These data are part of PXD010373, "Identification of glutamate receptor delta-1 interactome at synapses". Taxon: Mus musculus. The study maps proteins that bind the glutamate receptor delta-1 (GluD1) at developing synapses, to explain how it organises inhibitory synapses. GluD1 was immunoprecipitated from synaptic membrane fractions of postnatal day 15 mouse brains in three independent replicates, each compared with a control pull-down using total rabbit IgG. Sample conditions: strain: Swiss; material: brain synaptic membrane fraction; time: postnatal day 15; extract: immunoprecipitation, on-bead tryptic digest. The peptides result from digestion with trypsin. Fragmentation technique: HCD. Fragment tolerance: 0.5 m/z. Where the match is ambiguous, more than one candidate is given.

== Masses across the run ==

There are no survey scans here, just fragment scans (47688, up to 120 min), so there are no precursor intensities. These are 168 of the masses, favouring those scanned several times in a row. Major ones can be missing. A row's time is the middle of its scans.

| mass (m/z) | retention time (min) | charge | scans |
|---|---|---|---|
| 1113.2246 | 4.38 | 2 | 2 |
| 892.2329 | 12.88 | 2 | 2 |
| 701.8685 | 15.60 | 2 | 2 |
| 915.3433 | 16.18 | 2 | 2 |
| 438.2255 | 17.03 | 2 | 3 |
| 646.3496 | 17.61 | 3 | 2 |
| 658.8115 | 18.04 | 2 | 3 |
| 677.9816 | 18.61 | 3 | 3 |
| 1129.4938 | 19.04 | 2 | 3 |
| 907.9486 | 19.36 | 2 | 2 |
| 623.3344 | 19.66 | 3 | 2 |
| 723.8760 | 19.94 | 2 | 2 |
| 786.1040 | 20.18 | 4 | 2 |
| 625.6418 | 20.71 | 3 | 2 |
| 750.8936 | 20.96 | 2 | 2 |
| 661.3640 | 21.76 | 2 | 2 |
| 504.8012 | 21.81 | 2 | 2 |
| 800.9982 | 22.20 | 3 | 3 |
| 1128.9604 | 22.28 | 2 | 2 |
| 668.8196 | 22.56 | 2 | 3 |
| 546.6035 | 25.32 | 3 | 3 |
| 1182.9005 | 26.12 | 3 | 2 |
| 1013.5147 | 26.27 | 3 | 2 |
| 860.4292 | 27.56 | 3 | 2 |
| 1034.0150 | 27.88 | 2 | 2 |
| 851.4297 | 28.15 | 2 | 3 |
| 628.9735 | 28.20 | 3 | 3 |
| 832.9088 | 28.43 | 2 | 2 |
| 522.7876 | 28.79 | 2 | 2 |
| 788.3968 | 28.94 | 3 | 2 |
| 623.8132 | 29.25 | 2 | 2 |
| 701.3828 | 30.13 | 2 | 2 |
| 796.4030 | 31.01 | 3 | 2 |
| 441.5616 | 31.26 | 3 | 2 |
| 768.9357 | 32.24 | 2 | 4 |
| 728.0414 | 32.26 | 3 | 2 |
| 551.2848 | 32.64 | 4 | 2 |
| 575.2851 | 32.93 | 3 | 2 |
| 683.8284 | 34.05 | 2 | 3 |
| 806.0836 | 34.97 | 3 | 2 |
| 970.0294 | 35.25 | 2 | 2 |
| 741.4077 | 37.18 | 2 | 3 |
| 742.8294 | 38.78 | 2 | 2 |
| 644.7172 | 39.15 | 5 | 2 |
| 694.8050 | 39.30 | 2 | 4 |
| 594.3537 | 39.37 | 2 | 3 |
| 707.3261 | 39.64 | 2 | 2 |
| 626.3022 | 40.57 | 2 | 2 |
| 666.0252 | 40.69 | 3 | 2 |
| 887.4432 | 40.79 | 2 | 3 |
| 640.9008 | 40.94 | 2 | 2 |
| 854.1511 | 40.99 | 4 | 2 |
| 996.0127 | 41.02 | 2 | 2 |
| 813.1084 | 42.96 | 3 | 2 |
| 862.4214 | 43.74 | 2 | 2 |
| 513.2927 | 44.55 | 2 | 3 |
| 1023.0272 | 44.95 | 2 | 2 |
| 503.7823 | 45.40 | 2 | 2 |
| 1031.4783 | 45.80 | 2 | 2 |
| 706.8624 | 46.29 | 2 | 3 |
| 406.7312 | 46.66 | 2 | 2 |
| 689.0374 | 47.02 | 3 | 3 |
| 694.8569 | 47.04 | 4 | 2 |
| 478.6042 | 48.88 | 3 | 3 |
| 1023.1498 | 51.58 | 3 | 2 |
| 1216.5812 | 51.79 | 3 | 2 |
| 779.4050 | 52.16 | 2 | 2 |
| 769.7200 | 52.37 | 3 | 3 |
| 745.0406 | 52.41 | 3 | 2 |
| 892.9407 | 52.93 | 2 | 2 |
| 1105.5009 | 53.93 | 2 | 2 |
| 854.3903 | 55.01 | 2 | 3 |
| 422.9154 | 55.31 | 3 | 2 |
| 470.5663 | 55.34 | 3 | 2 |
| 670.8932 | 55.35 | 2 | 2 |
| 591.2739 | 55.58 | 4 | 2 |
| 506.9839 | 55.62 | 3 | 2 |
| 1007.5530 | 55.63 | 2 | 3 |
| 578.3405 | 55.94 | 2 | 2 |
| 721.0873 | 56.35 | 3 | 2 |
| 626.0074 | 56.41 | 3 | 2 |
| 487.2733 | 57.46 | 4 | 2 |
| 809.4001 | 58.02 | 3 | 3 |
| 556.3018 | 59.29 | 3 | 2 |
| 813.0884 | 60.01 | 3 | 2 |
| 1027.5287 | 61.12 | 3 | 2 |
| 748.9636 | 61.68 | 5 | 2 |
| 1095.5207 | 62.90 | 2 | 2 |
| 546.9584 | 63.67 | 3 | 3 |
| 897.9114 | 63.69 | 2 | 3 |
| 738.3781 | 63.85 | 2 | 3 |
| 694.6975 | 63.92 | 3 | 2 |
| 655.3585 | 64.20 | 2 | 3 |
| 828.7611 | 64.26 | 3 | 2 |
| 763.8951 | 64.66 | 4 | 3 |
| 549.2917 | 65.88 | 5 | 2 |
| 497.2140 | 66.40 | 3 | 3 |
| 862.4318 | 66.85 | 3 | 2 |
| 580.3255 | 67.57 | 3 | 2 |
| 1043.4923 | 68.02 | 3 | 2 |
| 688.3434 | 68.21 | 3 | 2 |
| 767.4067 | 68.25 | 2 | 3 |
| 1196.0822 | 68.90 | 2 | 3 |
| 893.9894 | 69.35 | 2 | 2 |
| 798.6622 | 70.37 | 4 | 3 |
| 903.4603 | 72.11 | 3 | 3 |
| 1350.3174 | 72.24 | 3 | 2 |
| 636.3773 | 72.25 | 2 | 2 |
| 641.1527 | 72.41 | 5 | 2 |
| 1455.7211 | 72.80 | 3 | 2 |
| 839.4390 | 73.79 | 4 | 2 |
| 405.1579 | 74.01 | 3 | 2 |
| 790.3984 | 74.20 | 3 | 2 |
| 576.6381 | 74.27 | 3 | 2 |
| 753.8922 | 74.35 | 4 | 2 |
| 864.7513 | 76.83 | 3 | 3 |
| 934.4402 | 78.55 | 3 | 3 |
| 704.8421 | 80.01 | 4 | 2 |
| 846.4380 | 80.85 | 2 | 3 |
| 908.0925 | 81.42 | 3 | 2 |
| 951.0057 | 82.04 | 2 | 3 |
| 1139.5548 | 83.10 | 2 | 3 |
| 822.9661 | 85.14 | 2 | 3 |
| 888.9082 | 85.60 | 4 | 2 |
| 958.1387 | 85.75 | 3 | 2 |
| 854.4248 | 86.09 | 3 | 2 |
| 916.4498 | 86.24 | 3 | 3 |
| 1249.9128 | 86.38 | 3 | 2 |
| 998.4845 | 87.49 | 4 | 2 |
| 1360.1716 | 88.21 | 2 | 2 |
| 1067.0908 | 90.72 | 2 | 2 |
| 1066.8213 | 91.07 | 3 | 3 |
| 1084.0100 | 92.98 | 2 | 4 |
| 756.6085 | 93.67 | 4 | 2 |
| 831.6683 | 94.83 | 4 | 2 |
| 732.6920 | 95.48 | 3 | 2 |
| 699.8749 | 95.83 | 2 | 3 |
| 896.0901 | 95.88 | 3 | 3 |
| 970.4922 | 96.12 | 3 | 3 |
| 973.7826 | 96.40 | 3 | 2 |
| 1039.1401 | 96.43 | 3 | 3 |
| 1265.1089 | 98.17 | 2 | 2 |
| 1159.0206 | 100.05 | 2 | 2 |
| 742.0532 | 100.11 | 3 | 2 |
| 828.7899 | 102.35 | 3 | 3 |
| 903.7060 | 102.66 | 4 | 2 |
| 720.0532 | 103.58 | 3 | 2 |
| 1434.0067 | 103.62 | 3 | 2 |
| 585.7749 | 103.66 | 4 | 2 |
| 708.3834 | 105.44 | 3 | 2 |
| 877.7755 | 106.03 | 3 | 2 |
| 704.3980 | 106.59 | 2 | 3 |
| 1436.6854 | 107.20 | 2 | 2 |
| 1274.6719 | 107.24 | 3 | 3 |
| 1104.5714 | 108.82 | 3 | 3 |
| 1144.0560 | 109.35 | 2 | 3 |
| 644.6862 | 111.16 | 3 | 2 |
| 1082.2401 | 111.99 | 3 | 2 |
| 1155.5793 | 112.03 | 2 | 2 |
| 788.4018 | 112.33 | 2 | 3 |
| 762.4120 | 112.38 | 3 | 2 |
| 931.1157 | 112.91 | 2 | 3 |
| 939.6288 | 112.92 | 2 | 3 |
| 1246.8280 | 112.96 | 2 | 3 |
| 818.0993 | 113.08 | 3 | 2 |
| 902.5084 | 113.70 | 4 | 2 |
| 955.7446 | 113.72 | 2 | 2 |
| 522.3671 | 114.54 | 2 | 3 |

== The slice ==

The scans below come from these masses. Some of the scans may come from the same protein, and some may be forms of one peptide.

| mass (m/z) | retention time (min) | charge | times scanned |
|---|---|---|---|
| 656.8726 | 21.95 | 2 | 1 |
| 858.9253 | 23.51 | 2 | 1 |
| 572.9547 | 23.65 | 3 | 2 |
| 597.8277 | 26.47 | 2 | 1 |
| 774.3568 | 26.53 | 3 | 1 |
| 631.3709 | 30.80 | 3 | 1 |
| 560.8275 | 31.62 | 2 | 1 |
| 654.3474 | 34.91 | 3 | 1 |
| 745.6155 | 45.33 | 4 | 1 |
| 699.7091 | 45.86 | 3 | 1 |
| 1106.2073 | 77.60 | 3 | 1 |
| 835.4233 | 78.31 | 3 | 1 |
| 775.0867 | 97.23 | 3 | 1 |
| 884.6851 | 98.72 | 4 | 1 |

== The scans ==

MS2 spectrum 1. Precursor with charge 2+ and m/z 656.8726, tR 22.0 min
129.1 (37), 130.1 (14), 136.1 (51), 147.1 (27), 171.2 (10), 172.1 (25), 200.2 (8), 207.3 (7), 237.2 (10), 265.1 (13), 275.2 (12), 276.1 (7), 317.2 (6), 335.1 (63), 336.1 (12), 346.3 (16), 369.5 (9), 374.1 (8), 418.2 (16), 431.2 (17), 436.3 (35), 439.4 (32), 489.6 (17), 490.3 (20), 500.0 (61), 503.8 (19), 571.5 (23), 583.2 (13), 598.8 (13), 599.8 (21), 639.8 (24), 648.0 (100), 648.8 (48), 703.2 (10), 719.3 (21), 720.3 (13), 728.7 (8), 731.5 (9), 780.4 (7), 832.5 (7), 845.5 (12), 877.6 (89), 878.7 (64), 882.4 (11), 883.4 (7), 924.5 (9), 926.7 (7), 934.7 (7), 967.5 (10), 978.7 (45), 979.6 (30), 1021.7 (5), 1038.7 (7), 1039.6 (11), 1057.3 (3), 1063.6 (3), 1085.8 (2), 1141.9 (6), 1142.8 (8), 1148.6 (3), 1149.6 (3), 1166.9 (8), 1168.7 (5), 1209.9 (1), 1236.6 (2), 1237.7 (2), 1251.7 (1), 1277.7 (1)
Peptide call: NGYTPLHIAAKK
How sure: high
Not ruled out: none close
Source protein: 480-kDa ankyrinG (Ank3, W6PPR4) (or a close relative)
Fragment annotation: 648.0 is p-H2O++, 877.6 is y_8, 878.7 is y_8 isotope, 335.1 is b_3, 136.1 is immonium Y, 978.7 is y_9, 129.1 is y_1-H2O, 436.3 is b_4, 439.4 is y_8++, 979.6 is y_9 isotope, 147.1 is y_1, 172.1 is b_2, 571.5 is y_10++, 599.8 is y_11++, 418.2 is b_4-H2O, 346.3 is y_3, 275.2 is y_2, 967.5 is b_9, 1038.7 is b_10, 317.2 is b_3-H2O, 1149.6 is b_11-NH3, 1148.6 is b_11-H2O

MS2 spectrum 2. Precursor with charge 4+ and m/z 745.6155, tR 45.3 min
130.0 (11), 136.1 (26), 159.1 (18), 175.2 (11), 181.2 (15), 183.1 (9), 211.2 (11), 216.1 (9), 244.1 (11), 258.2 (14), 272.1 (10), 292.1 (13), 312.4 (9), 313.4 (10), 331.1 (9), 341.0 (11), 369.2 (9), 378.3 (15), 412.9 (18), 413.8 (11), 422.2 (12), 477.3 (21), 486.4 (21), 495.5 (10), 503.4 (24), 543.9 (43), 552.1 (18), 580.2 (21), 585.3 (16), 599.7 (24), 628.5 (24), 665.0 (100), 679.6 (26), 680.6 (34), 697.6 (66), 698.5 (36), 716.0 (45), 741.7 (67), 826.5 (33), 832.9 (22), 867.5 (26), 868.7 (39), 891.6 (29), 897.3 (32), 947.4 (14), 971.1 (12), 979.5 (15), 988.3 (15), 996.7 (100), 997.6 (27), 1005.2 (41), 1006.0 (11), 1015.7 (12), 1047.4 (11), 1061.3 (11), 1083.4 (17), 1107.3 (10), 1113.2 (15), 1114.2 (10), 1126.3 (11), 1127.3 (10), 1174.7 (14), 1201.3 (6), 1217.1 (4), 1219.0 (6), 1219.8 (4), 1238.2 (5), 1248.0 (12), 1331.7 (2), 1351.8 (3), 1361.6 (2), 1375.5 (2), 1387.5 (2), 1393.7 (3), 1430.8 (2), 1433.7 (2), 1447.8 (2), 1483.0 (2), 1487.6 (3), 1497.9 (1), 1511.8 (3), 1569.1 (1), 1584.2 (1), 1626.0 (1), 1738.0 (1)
Peptide call: VRHFSQSEDTGNEVFGALHEEQPLPR
How sure: high
Not ruled out: none close
Source protein: Ral GTPase activating protein, alpha subunit 1 (Ralgapa1, A0A2I3BRX9)
Fragment annotation: 697.6 is y_12++, 543.9 is b_9++, 1005.2 is y_18++, 868.7 is y_15++ or y_7, 897.3 is y_16++, 867.5 is b_15++, 503.4 is y_8++, 486.4 is b_8++, 378.3 is b_6++, 988.3 is b_18++, 1113.2 is y_20++, 947.4 is y_17++, 175.2 is y_1, 272.1 is y_2, 1393.7 is y_12, 1487.6 is b_13, 1375.5 is y_12-H2O

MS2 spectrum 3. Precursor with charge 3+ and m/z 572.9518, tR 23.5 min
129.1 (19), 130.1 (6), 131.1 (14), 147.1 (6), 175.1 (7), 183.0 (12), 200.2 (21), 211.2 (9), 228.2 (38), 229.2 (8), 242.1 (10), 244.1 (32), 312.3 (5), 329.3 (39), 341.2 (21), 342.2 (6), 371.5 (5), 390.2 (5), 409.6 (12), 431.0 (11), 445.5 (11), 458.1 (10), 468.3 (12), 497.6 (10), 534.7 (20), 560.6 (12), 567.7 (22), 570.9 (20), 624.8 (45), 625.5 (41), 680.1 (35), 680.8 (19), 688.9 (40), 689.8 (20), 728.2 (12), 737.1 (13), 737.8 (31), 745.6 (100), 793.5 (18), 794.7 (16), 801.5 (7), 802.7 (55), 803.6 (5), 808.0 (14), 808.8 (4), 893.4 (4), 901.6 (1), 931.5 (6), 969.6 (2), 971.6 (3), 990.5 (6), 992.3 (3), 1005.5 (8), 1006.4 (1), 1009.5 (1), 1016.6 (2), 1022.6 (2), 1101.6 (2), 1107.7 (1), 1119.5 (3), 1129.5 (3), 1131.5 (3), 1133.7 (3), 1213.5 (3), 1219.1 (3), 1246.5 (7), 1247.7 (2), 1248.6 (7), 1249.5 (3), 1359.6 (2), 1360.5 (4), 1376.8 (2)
Peptide call: LNLQEEEGSTRSEPK
How sure: high
Not ruled out: none close
Source protein: 480-kDa ankyrinG (Ank3, W6PPR4)
Fragment annotation: 745.6 is y_13++, 802.7 is y_14++, 624.8 is y_11++, 688.9 is y_12++, 228.2 is b_2, 244.1 is y_2, 737.8 is b_13++, 200.2 is a_2, 341.2 is b_3, 129.1 is y_1-H2O, 793.5 is y_14-H2O++, 560.6 is y_10++, 431.0 is y_8++, 497.6 is y_13+++, 211.2 is b_2-NH3, 1248.6 is y_11, 147.1 is y_1, 990.5 is y_9, 1249.5 is y_11 isotope, 1119.5 is y_10, 1359.6 is y_12-NH3

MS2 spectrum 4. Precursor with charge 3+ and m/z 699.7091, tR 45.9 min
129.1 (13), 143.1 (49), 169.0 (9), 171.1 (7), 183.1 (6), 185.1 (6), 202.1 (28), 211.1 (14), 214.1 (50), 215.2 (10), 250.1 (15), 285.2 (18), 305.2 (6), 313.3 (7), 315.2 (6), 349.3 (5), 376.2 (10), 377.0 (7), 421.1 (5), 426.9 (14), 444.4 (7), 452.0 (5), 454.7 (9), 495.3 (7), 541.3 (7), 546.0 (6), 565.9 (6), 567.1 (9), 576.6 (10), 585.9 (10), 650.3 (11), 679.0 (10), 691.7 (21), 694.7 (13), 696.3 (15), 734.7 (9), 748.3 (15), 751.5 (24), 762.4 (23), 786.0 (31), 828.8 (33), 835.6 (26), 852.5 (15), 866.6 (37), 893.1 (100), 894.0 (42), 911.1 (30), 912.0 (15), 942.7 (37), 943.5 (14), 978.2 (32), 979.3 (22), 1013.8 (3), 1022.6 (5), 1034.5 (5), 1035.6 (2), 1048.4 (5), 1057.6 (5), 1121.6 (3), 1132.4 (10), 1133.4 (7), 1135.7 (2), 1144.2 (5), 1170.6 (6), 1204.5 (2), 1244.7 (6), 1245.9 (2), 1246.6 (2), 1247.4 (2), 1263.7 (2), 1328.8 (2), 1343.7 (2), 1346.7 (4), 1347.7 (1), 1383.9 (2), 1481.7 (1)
Peptide call: AAAVDFTARNDITPLHVASK
How sure: high
Not ruled out: none close
Source protein: 480-kDa ankyrinG (Ank3, W6PPR4)
Fragment annotation: 893.1 is y_16++, 214.1 is b_3, 143.1 is b_2, 942.7 is y_17++, 978.2 is y_18++, 835.6 is y_15++, 751.5 is y_7, 762.4 is y_14++, 285.2 is a_4, 852.5 is y_8, 426.9 is y_8++, 129.1 is y_1-H2O, 1132.4 is b_11, 376.2 is y_7++, 567.1 is b_11++, 1133.4 is b_11 isotope, 313.3 is b_4, 541.3 is y_5, 305.2 is y_3, 1346.7 is b_13, 1013.8 is y_19++, 1347.7 is b_13 isotope

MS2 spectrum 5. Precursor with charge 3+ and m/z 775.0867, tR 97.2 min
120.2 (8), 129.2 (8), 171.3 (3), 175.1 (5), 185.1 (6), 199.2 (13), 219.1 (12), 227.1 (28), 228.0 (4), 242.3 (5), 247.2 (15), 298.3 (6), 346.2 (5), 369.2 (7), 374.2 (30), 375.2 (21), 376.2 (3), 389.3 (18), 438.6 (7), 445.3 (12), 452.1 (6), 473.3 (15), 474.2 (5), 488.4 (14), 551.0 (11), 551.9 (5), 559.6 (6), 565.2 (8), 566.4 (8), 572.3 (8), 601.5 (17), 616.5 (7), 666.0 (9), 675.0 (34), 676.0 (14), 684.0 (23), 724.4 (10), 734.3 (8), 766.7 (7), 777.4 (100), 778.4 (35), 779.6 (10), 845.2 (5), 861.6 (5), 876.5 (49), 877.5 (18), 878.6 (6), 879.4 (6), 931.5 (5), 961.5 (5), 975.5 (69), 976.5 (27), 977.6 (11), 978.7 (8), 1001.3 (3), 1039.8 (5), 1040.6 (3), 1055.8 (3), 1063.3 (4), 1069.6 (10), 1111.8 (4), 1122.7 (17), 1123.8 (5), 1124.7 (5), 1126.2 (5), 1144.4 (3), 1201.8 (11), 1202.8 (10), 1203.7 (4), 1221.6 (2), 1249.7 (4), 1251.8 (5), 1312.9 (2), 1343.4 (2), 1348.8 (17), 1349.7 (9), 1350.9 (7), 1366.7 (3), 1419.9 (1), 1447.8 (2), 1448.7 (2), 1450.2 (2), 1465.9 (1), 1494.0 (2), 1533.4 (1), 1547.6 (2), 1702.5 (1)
Peptide call: FVQIKEMVPEFVVPDLTGFK
How sure: high
Not ruled out: none close
Source protein: Large ribosomal subunit protein mL41 (Mrpl41, Q9CQN7)
Fragment annotation: 777.4 is y_7, 975.5 is y_9 or b_8, 876.5 is y_8 or b_7, 778.4 is y_7 isotope, 675.0 is y_12++ or b_11++, 227.1 is y_4++, 389.3 is y_7++, 601.5 is b_10++, 1122.7 is y_10, 1348.8 is y_12 or b_11, 247.2 is b_2, 488.4 is b_4 or b_8++, 219.1 is a_2, 1201.8 is b_10, 1202.8 is b_10 isotope, 724.4 is y_13++ or b_12++, 666.0 is b_11-H2O++ or y_12-H2O++, 120.2 is immonium F, 565.2 is y_5, 129.2 is y_1-H2O, 616.5 is b_5, 452.1 is y_4, 1123.8 is y_10 isotope, 1251.8 is y_11

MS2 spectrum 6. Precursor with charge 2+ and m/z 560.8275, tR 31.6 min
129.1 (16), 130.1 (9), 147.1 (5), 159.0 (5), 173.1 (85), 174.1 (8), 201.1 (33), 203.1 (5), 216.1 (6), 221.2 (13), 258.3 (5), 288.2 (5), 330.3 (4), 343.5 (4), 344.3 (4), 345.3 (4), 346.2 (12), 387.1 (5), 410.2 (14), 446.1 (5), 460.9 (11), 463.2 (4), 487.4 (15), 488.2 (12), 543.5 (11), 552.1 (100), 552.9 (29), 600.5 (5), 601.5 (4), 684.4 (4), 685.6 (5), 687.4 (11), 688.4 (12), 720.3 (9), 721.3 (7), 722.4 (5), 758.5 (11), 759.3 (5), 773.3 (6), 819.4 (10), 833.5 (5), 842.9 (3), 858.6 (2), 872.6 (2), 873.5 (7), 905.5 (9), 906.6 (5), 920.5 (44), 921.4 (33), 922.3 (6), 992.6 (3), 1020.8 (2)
Peptide call: QSFASLALRK
How sure: high
Not ruled out: none close
Source protein: 480-kDa ankyrinG (Ank3, W6PPR4)
Fragment annotation: 552.1 is p-H2O++, 129.1 is y_1-H2O, 487.4 is y_4, 346.2 is b_3-NH3, 688.4 is b_7-NH3, 687.4 is y_6, 758.5 is y_7, 905.5 is y_8, 216.1 is b_2, 147.1 is y_1, 600.5 is y_5, 906.6 is y_8 isotope, 759.3 is y_7 isotope, 992.6 is y_9

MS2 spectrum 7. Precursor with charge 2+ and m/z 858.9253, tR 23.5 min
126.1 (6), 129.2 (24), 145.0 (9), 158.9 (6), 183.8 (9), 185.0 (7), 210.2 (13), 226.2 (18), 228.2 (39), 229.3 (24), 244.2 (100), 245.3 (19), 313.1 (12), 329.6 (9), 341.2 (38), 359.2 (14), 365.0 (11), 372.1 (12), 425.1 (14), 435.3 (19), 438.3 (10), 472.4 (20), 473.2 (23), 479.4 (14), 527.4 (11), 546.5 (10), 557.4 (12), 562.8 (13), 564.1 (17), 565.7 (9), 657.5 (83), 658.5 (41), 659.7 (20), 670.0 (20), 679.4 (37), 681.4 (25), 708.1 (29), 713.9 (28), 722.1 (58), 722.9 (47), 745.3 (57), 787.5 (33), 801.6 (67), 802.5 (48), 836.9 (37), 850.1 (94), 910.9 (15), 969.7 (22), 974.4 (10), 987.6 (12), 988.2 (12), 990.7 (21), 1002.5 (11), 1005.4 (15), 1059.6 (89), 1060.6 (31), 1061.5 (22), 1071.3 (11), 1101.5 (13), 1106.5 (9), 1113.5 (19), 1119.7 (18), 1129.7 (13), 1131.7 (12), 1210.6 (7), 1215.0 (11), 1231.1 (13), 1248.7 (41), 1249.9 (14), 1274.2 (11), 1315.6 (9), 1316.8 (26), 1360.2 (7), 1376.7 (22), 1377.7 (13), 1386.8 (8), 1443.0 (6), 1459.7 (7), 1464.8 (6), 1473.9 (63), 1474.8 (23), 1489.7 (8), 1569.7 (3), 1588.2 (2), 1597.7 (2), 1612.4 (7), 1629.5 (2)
The same neutral mass as scan 3, in a different charge state and at about the same time. Recurring here: that scan's b_2, b_3, y_2, y_9, y_10, y_11 and y_13++.
Peptide call: LNLQEEEGSTRSEPK
How sure: high
Not ruled out: none close
Source protein: 480-kDa ankyrinG (Ank3, W6PPR4)
Fragment annotation: 244.2 is y_2, 850.1 is p-H2O++, 1473.9 is b_13, 745.3 is y_13++, 1248.7 is y_11, 228.2 is b_2, 341.2 is b_3, 129.2 is y_1-H2O, 1474.8 is b_13 isotope, 1376.7 is y_12, 990.7 is y_9, 1119.7 is y_10, 226.2 is y_2-H2O, 1101.5 is b_10, 210.2 is b_2-H2O, 1377.7 is y_12 isotope, 313.1 is a_3, 1489.7 is y_13

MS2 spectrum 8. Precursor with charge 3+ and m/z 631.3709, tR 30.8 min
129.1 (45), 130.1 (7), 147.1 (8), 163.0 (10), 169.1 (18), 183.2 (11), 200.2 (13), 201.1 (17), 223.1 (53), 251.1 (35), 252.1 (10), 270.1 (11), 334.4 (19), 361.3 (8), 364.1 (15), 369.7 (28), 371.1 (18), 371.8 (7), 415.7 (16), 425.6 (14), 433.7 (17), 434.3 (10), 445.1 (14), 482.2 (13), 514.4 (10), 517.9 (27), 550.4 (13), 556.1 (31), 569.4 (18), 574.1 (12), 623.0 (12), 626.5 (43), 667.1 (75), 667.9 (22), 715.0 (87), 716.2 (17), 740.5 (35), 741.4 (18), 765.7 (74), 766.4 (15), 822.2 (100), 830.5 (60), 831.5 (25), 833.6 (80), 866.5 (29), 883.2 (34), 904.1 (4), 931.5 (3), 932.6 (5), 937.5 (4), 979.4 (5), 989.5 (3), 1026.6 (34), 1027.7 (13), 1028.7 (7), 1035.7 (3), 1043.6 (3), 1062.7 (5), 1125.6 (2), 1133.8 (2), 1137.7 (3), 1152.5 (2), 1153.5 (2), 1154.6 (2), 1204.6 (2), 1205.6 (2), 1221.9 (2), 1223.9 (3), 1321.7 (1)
Peptide call: IRVGLQAQPVPEETVKK
How sure: high
Not ruled out: none close
Source protein: 480-kDa ankyrinG (Ank3, W6PPR4)
Fragment annotation: 830.5 is y_7, 129.1 is y_1-H2O, 1026.6 is y_9, 866.5 is b_8, 369.7 is b_7++, 831.5 is y_7 isotope, 334.4 is b_6++, 433.7 is b_8++, 415.7 is y_7++, 482.2 is b_9++, 1027.7 is y_9 isotope, 270.1 is b_2 or b_5++, 147.1 is y_1, 1062.7 is b_10, 1137.7 is y_10-NH3, 1154.6 is y_10

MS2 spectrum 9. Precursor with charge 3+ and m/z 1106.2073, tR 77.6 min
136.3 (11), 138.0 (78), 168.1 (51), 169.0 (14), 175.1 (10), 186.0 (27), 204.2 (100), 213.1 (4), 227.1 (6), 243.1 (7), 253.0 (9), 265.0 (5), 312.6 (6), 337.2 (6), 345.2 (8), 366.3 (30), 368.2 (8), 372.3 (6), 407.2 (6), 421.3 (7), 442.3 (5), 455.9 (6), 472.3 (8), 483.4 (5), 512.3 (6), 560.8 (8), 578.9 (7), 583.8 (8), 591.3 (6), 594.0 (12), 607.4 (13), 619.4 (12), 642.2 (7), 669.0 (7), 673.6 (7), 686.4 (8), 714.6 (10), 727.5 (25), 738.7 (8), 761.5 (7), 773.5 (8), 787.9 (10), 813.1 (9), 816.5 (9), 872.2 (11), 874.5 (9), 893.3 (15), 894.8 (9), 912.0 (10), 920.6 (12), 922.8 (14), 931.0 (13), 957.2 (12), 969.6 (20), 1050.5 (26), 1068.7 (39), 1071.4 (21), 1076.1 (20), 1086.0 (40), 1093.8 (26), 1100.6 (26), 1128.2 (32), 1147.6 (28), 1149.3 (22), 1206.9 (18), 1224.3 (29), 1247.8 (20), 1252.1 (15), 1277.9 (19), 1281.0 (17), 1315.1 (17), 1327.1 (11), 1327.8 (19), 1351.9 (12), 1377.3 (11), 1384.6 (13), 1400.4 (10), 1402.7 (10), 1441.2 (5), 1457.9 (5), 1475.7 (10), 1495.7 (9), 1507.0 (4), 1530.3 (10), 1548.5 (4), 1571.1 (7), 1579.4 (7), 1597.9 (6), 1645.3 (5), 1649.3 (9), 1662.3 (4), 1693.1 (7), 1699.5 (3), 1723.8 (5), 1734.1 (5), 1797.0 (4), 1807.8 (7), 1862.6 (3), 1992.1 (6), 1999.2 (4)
Peptide call: unidentified

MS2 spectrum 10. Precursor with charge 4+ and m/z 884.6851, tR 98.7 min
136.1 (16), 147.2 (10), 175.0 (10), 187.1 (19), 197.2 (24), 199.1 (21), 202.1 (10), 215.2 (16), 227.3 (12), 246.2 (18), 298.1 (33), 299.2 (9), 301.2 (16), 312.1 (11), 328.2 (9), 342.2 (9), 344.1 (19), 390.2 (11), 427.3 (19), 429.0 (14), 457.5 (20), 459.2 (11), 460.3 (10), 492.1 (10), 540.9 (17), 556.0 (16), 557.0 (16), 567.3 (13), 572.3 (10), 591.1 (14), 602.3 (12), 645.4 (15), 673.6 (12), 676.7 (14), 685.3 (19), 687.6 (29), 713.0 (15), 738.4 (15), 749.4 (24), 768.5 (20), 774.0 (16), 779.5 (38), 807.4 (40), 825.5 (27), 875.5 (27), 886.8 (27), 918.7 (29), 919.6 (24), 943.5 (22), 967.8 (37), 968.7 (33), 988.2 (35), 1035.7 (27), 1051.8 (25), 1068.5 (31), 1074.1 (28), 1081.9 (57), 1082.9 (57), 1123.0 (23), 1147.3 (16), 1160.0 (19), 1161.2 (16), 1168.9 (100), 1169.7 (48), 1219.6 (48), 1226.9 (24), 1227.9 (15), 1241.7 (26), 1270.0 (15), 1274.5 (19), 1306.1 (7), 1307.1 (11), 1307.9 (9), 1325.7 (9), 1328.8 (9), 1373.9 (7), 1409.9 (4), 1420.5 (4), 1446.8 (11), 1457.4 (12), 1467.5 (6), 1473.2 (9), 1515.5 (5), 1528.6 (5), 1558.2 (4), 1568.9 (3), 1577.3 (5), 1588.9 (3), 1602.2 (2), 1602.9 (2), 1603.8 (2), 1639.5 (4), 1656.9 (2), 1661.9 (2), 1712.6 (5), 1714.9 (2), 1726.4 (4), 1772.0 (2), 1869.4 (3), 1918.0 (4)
Peptide call: HYSWAADTLDNVNLVSSPVHSGFLVSFMVDAR at M+1
How sure: high
Not ruled out: none close
Source protein: 480-kDa ankyrinG (Ank3, W6PPR4)
Fragment annotation: 1081.9 is y_20++, 807.4 is y_7-H2O, 967.8 is y_18++, 988.2 is y_28+++, 687.6 is b_12++, 918.7 is y_17++, 825.5 is y_7, 1035.7 is b_19++, 1241.7 is y_11, 1274.5 is b_11, 344.1 is y_3-NH3, 246.2 is y_2, 136.1 is immonium Y, 301.2 is b_2, 738.4 is y_6, 645.4 is b_5, 591.1 is y_5, 175.0 is y_1, 1328.8 is y_12, 1306.1 is b_24++, 1918.0 is y_18-NH3, 1661.9 is y_15

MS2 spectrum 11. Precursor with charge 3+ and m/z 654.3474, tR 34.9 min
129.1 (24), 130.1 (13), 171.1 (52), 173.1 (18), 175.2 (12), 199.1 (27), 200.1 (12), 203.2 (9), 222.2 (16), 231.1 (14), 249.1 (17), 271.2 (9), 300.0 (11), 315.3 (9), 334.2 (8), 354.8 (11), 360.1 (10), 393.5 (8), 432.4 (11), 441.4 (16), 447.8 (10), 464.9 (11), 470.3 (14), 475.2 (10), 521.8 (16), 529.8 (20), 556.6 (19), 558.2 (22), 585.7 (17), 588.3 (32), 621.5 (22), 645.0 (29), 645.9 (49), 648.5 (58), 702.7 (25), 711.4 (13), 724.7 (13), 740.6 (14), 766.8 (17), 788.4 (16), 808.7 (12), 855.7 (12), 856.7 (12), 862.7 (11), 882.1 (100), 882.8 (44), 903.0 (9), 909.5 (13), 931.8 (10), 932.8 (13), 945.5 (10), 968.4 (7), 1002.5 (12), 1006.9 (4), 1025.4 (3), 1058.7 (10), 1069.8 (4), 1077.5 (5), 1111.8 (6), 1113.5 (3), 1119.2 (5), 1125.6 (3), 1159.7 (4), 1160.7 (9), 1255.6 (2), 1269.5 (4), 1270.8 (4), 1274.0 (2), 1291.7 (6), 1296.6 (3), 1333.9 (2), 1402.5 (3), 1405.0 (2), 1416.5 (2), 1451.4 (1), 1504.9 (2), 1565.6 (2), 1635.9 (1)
Peptide call: VVTEEIMTTTTITEKHK
How sure: high
Not ruled out: none close
Source protein: 480-kDa ankyrinG (Ank3, W6PPR4)
Fragment annotation: 882.1 is y_15++, 648.5 is p-H2O+++, 171.1 is a_2, 645.9 is y_11++, 588.3 is y_15+++, 199.1 is b_2, 702.7 is y_12++, 129.1 is y_1-H2O, 621.5 is y_16+++, 558.2 is b_5, 529.8 is y_9++, 766.8 is y_13++ or b_14-H2O++, 470.3 is y_8-H2O++, 856.7 is y_7, 300.0 is b_3, 931.8 is y_16++, 1058.7 is y_9, 271.2 is y_4++, 1159.7 is y_10

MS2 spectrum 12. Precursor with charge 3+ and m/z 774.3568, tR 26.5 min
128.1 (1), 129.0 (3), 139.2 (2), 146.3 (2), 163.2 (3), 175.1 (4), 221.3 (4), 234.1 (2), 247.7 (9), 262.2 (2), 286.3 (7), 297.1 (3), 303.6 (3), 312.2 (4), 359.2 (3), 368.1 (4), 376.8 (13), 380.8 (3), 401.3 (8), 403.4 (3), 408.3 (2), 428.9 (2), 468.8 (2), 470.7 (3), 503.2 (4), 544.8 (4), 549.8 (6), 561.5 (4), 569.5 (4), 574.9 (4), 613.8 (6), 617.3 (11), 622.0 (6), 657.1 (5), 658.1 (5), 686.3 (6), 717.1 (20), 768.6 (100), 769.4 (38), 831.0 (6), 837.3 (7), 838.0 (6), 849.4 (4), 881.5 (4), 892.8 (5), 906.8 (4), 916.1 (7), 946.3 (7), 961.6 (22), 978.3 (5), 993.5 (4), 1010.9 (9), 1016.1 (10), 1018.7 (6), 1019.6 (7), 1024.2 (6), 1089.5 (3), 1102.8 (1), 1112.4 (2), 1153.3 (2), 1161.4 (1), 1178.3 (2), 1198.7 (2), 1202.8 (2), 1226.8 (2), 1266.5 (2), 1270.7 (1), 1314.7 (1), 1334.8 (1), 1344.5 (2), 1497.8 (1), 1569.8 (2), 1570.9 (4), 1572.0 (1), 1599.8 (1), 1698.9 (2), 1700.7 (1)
Peptide call: ERDHSPTPSVFNSDEERYR
How sure: high
Not ruled out: none close
Source protein: Pre-mRNA 3'-end-processing factor FIP1 (Fip1l1, Q9D824)
Fragment annotation: 768.6 is p-H2O+++, 376.8 is y_5++, 247.7 is y_3++, 401.3 is b_3, 286.3 is b_2, 1018.7 is y_17++, 544.8 is b_10-H2O++, 175.1 is y_1, 312.2 is y_4++, 1089.5 is b_10-NH3, 1569.8 is b_14, 1314.7 is y_10, 1599.8 is y_13

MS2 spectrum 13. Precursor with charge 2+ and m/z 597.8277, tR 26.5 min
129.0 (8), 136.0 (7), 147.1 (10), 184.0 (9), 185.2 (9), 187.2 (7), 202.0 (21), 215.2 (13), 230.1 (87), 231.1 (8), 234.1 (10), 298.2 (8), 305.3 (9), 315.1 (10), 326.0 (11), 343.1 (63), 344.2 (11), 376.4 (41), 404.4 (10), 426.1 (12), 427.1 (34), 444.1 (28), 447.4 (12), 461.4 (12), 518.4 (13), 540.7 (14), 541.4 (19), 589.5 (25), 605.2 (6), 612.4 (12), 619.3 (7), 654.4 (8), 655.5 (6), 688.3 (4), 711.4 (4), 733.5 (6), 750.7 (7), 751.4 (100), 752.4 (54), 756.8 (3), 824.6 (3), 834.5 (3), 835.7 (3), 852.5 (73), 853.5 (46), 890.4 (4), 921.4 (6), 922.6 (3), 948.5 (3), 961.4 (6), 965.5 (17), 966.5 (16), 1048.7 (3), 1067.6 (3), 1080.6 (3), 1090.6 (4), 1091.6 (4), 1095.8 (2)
Relative to scan 4, the neutral mass is about 902.46 Da lighter. Recurring here: that scan's y_3, y_7, y_7++ and y_8. Shifted by that mass: scan 4's b_11 to 230.1 (b_2 here), b_13 to 444.1 (b_4 here).
Peptide call: NDITPLHVASK
How sure: high
Not ruled out: none close
Source protein: 480-kDa ankyrinG (Ank3, W6PPR4)
Fragment annotation: 751.4 is y_7, 230.1 is b_2, 852.5 is y_8, 343.1 is b_3, 752.4 is y_7 isotope, 853.5 is y_8 isotope, 376.4 is y_7++, 427.1 is y_8++ or b_4-NH3, 444.1 is b_4, 202.0 is a_2, 541.4 is y_5 or b_5, 965.5 is y_9, 540.7 is y_10++, 426.1 is b_4-H2O, 326.0 is b_3-NH3, 234.1 is y_2, 404.4 is y_4, 147.1 is y_1, 315.1 is a_3, 305.3 is y_3, 129.0 is y_1-H2O, 961.4 is b_9, 733.5 is y_7-H2O, 890.4 is b_8, 1080.6 is y_10, 948.5 is y_9-NH3, 1048.7 is b_10, 834.5 is y_8-H2O

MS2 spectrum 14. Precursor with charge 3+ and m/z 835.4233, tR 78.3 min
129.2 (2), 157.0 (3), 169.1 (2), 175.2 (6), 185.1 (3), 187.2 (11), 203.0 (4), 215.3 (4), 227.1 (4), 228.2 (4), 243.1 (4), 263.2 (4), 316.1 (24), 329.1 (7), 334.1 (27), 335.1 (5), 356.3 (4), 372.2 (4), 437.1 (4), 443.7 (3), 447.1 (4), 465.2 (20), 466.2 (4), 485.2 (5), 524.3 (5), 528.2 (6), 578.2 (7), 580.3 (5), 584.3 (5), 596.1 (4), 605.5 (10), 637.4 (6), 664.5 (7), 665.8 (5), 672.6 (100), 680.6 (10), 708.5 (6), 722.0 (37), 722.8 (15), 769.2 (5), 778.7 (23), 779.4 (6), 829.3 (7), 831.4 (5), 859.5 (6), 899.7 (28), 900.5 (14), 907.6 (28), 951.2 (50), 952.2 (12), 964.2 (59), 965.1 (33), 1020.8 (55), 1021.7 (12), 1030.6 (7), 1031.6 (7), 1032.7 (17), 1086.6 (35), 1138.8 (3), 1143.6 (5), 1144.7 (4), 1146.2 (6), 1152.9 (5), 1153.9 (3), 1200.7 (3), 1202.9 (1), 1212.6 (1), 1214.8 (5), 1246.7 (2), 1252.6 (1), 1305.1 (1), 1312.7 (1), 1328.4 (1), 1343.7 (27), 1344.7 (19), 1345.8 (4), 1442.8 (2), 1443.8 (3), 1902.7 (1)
Peptide call: DSMMIEELLVPSKEQHLTFTR
How sure: high
Not ruled out: none close
Source protein: 480-kDa ankyrinG (Ank3, W6PPR4)
Fragment annotation: 672.6 is y_11++, 964.2 is y_16++, 1020.8 is y_17++, 722.0 is y_12++, 899.7 is y_15++, 1343.7 is y_11, 334.1 is b_3, 316.1 is b_3-H2O, 778.7 is y_13++, 465.2 is b_4, 1344.7 is y_11 isotope, 1032.7 is b_18-H2O++, 1031.6 is y_8, 578.2 is b_5, 637.4 is y_5, 524.3 is y_4, 580.3 is y_9++, 447.1 is b_4-H2O, 466.2 is b_4 isotope, 203.0 is b_2, 185.1 is b_2-H2O, 1246.7 is y_10, 1442.8 is y_12

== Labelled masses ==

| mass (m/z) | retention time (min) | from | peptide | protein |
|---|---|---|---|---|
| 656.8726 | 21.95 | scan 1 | NGYTPLHIAAKK | Ank3 (or a close relative) |
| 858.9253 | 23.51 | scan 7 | LNLQEEEGSTRSEPK | Ank3 |
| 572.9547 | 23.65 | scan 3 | LNLQEEEGSTRSEPK | Ank3 |
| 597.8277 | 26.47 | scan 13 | NDITPLHVASK | Ank3 |
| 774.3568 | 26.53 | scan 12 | ERDHSPTPSVFNSDEERYR | Fip1l1 |
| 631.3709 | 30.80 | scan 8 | IRVGLQAQPVPEETVKK | Ank3 |
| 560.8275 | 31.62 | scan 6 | QSFASLALRK | Ank3 |
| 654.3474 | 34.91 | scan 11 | VVTEEIMTTTTITEKHK | Ank3 |
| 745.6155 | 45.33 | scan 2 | VRHFSQSEDTGNEVFGALHEEQPLPR | Ralgapa1 |
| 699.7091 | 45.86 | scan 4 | AAAVDFTARNDITPLHVASK | Ank3 |
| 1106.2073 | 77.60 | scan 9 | no label | - |
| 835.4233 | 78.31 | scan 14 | DSMMIEELLVPSKEQHLTFTR | Ank3 |
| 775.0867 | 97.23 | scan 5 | FVQIKEMVPEFVVPDLTGFK | Mrpl41 |
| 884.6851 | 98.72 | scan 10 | HYSWAADTLDNVNLVSSPVHSGFLVSFMVDAR at M+1 | Ank3 |

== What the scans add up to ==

- Scans 1, 3, 4, 6, 7, 8, 10, 11, 13 and 14: 9 peptides of 480-kDa ankyrinG (Ank3, W6PPR4). These scans cover residues 258-277, 630-641, 817-833, 933-953, 962-993, 1175-1191, 1457-1466 and 4297-4311 of its 4332 residues. 1 of the peptides could also come from a close relative.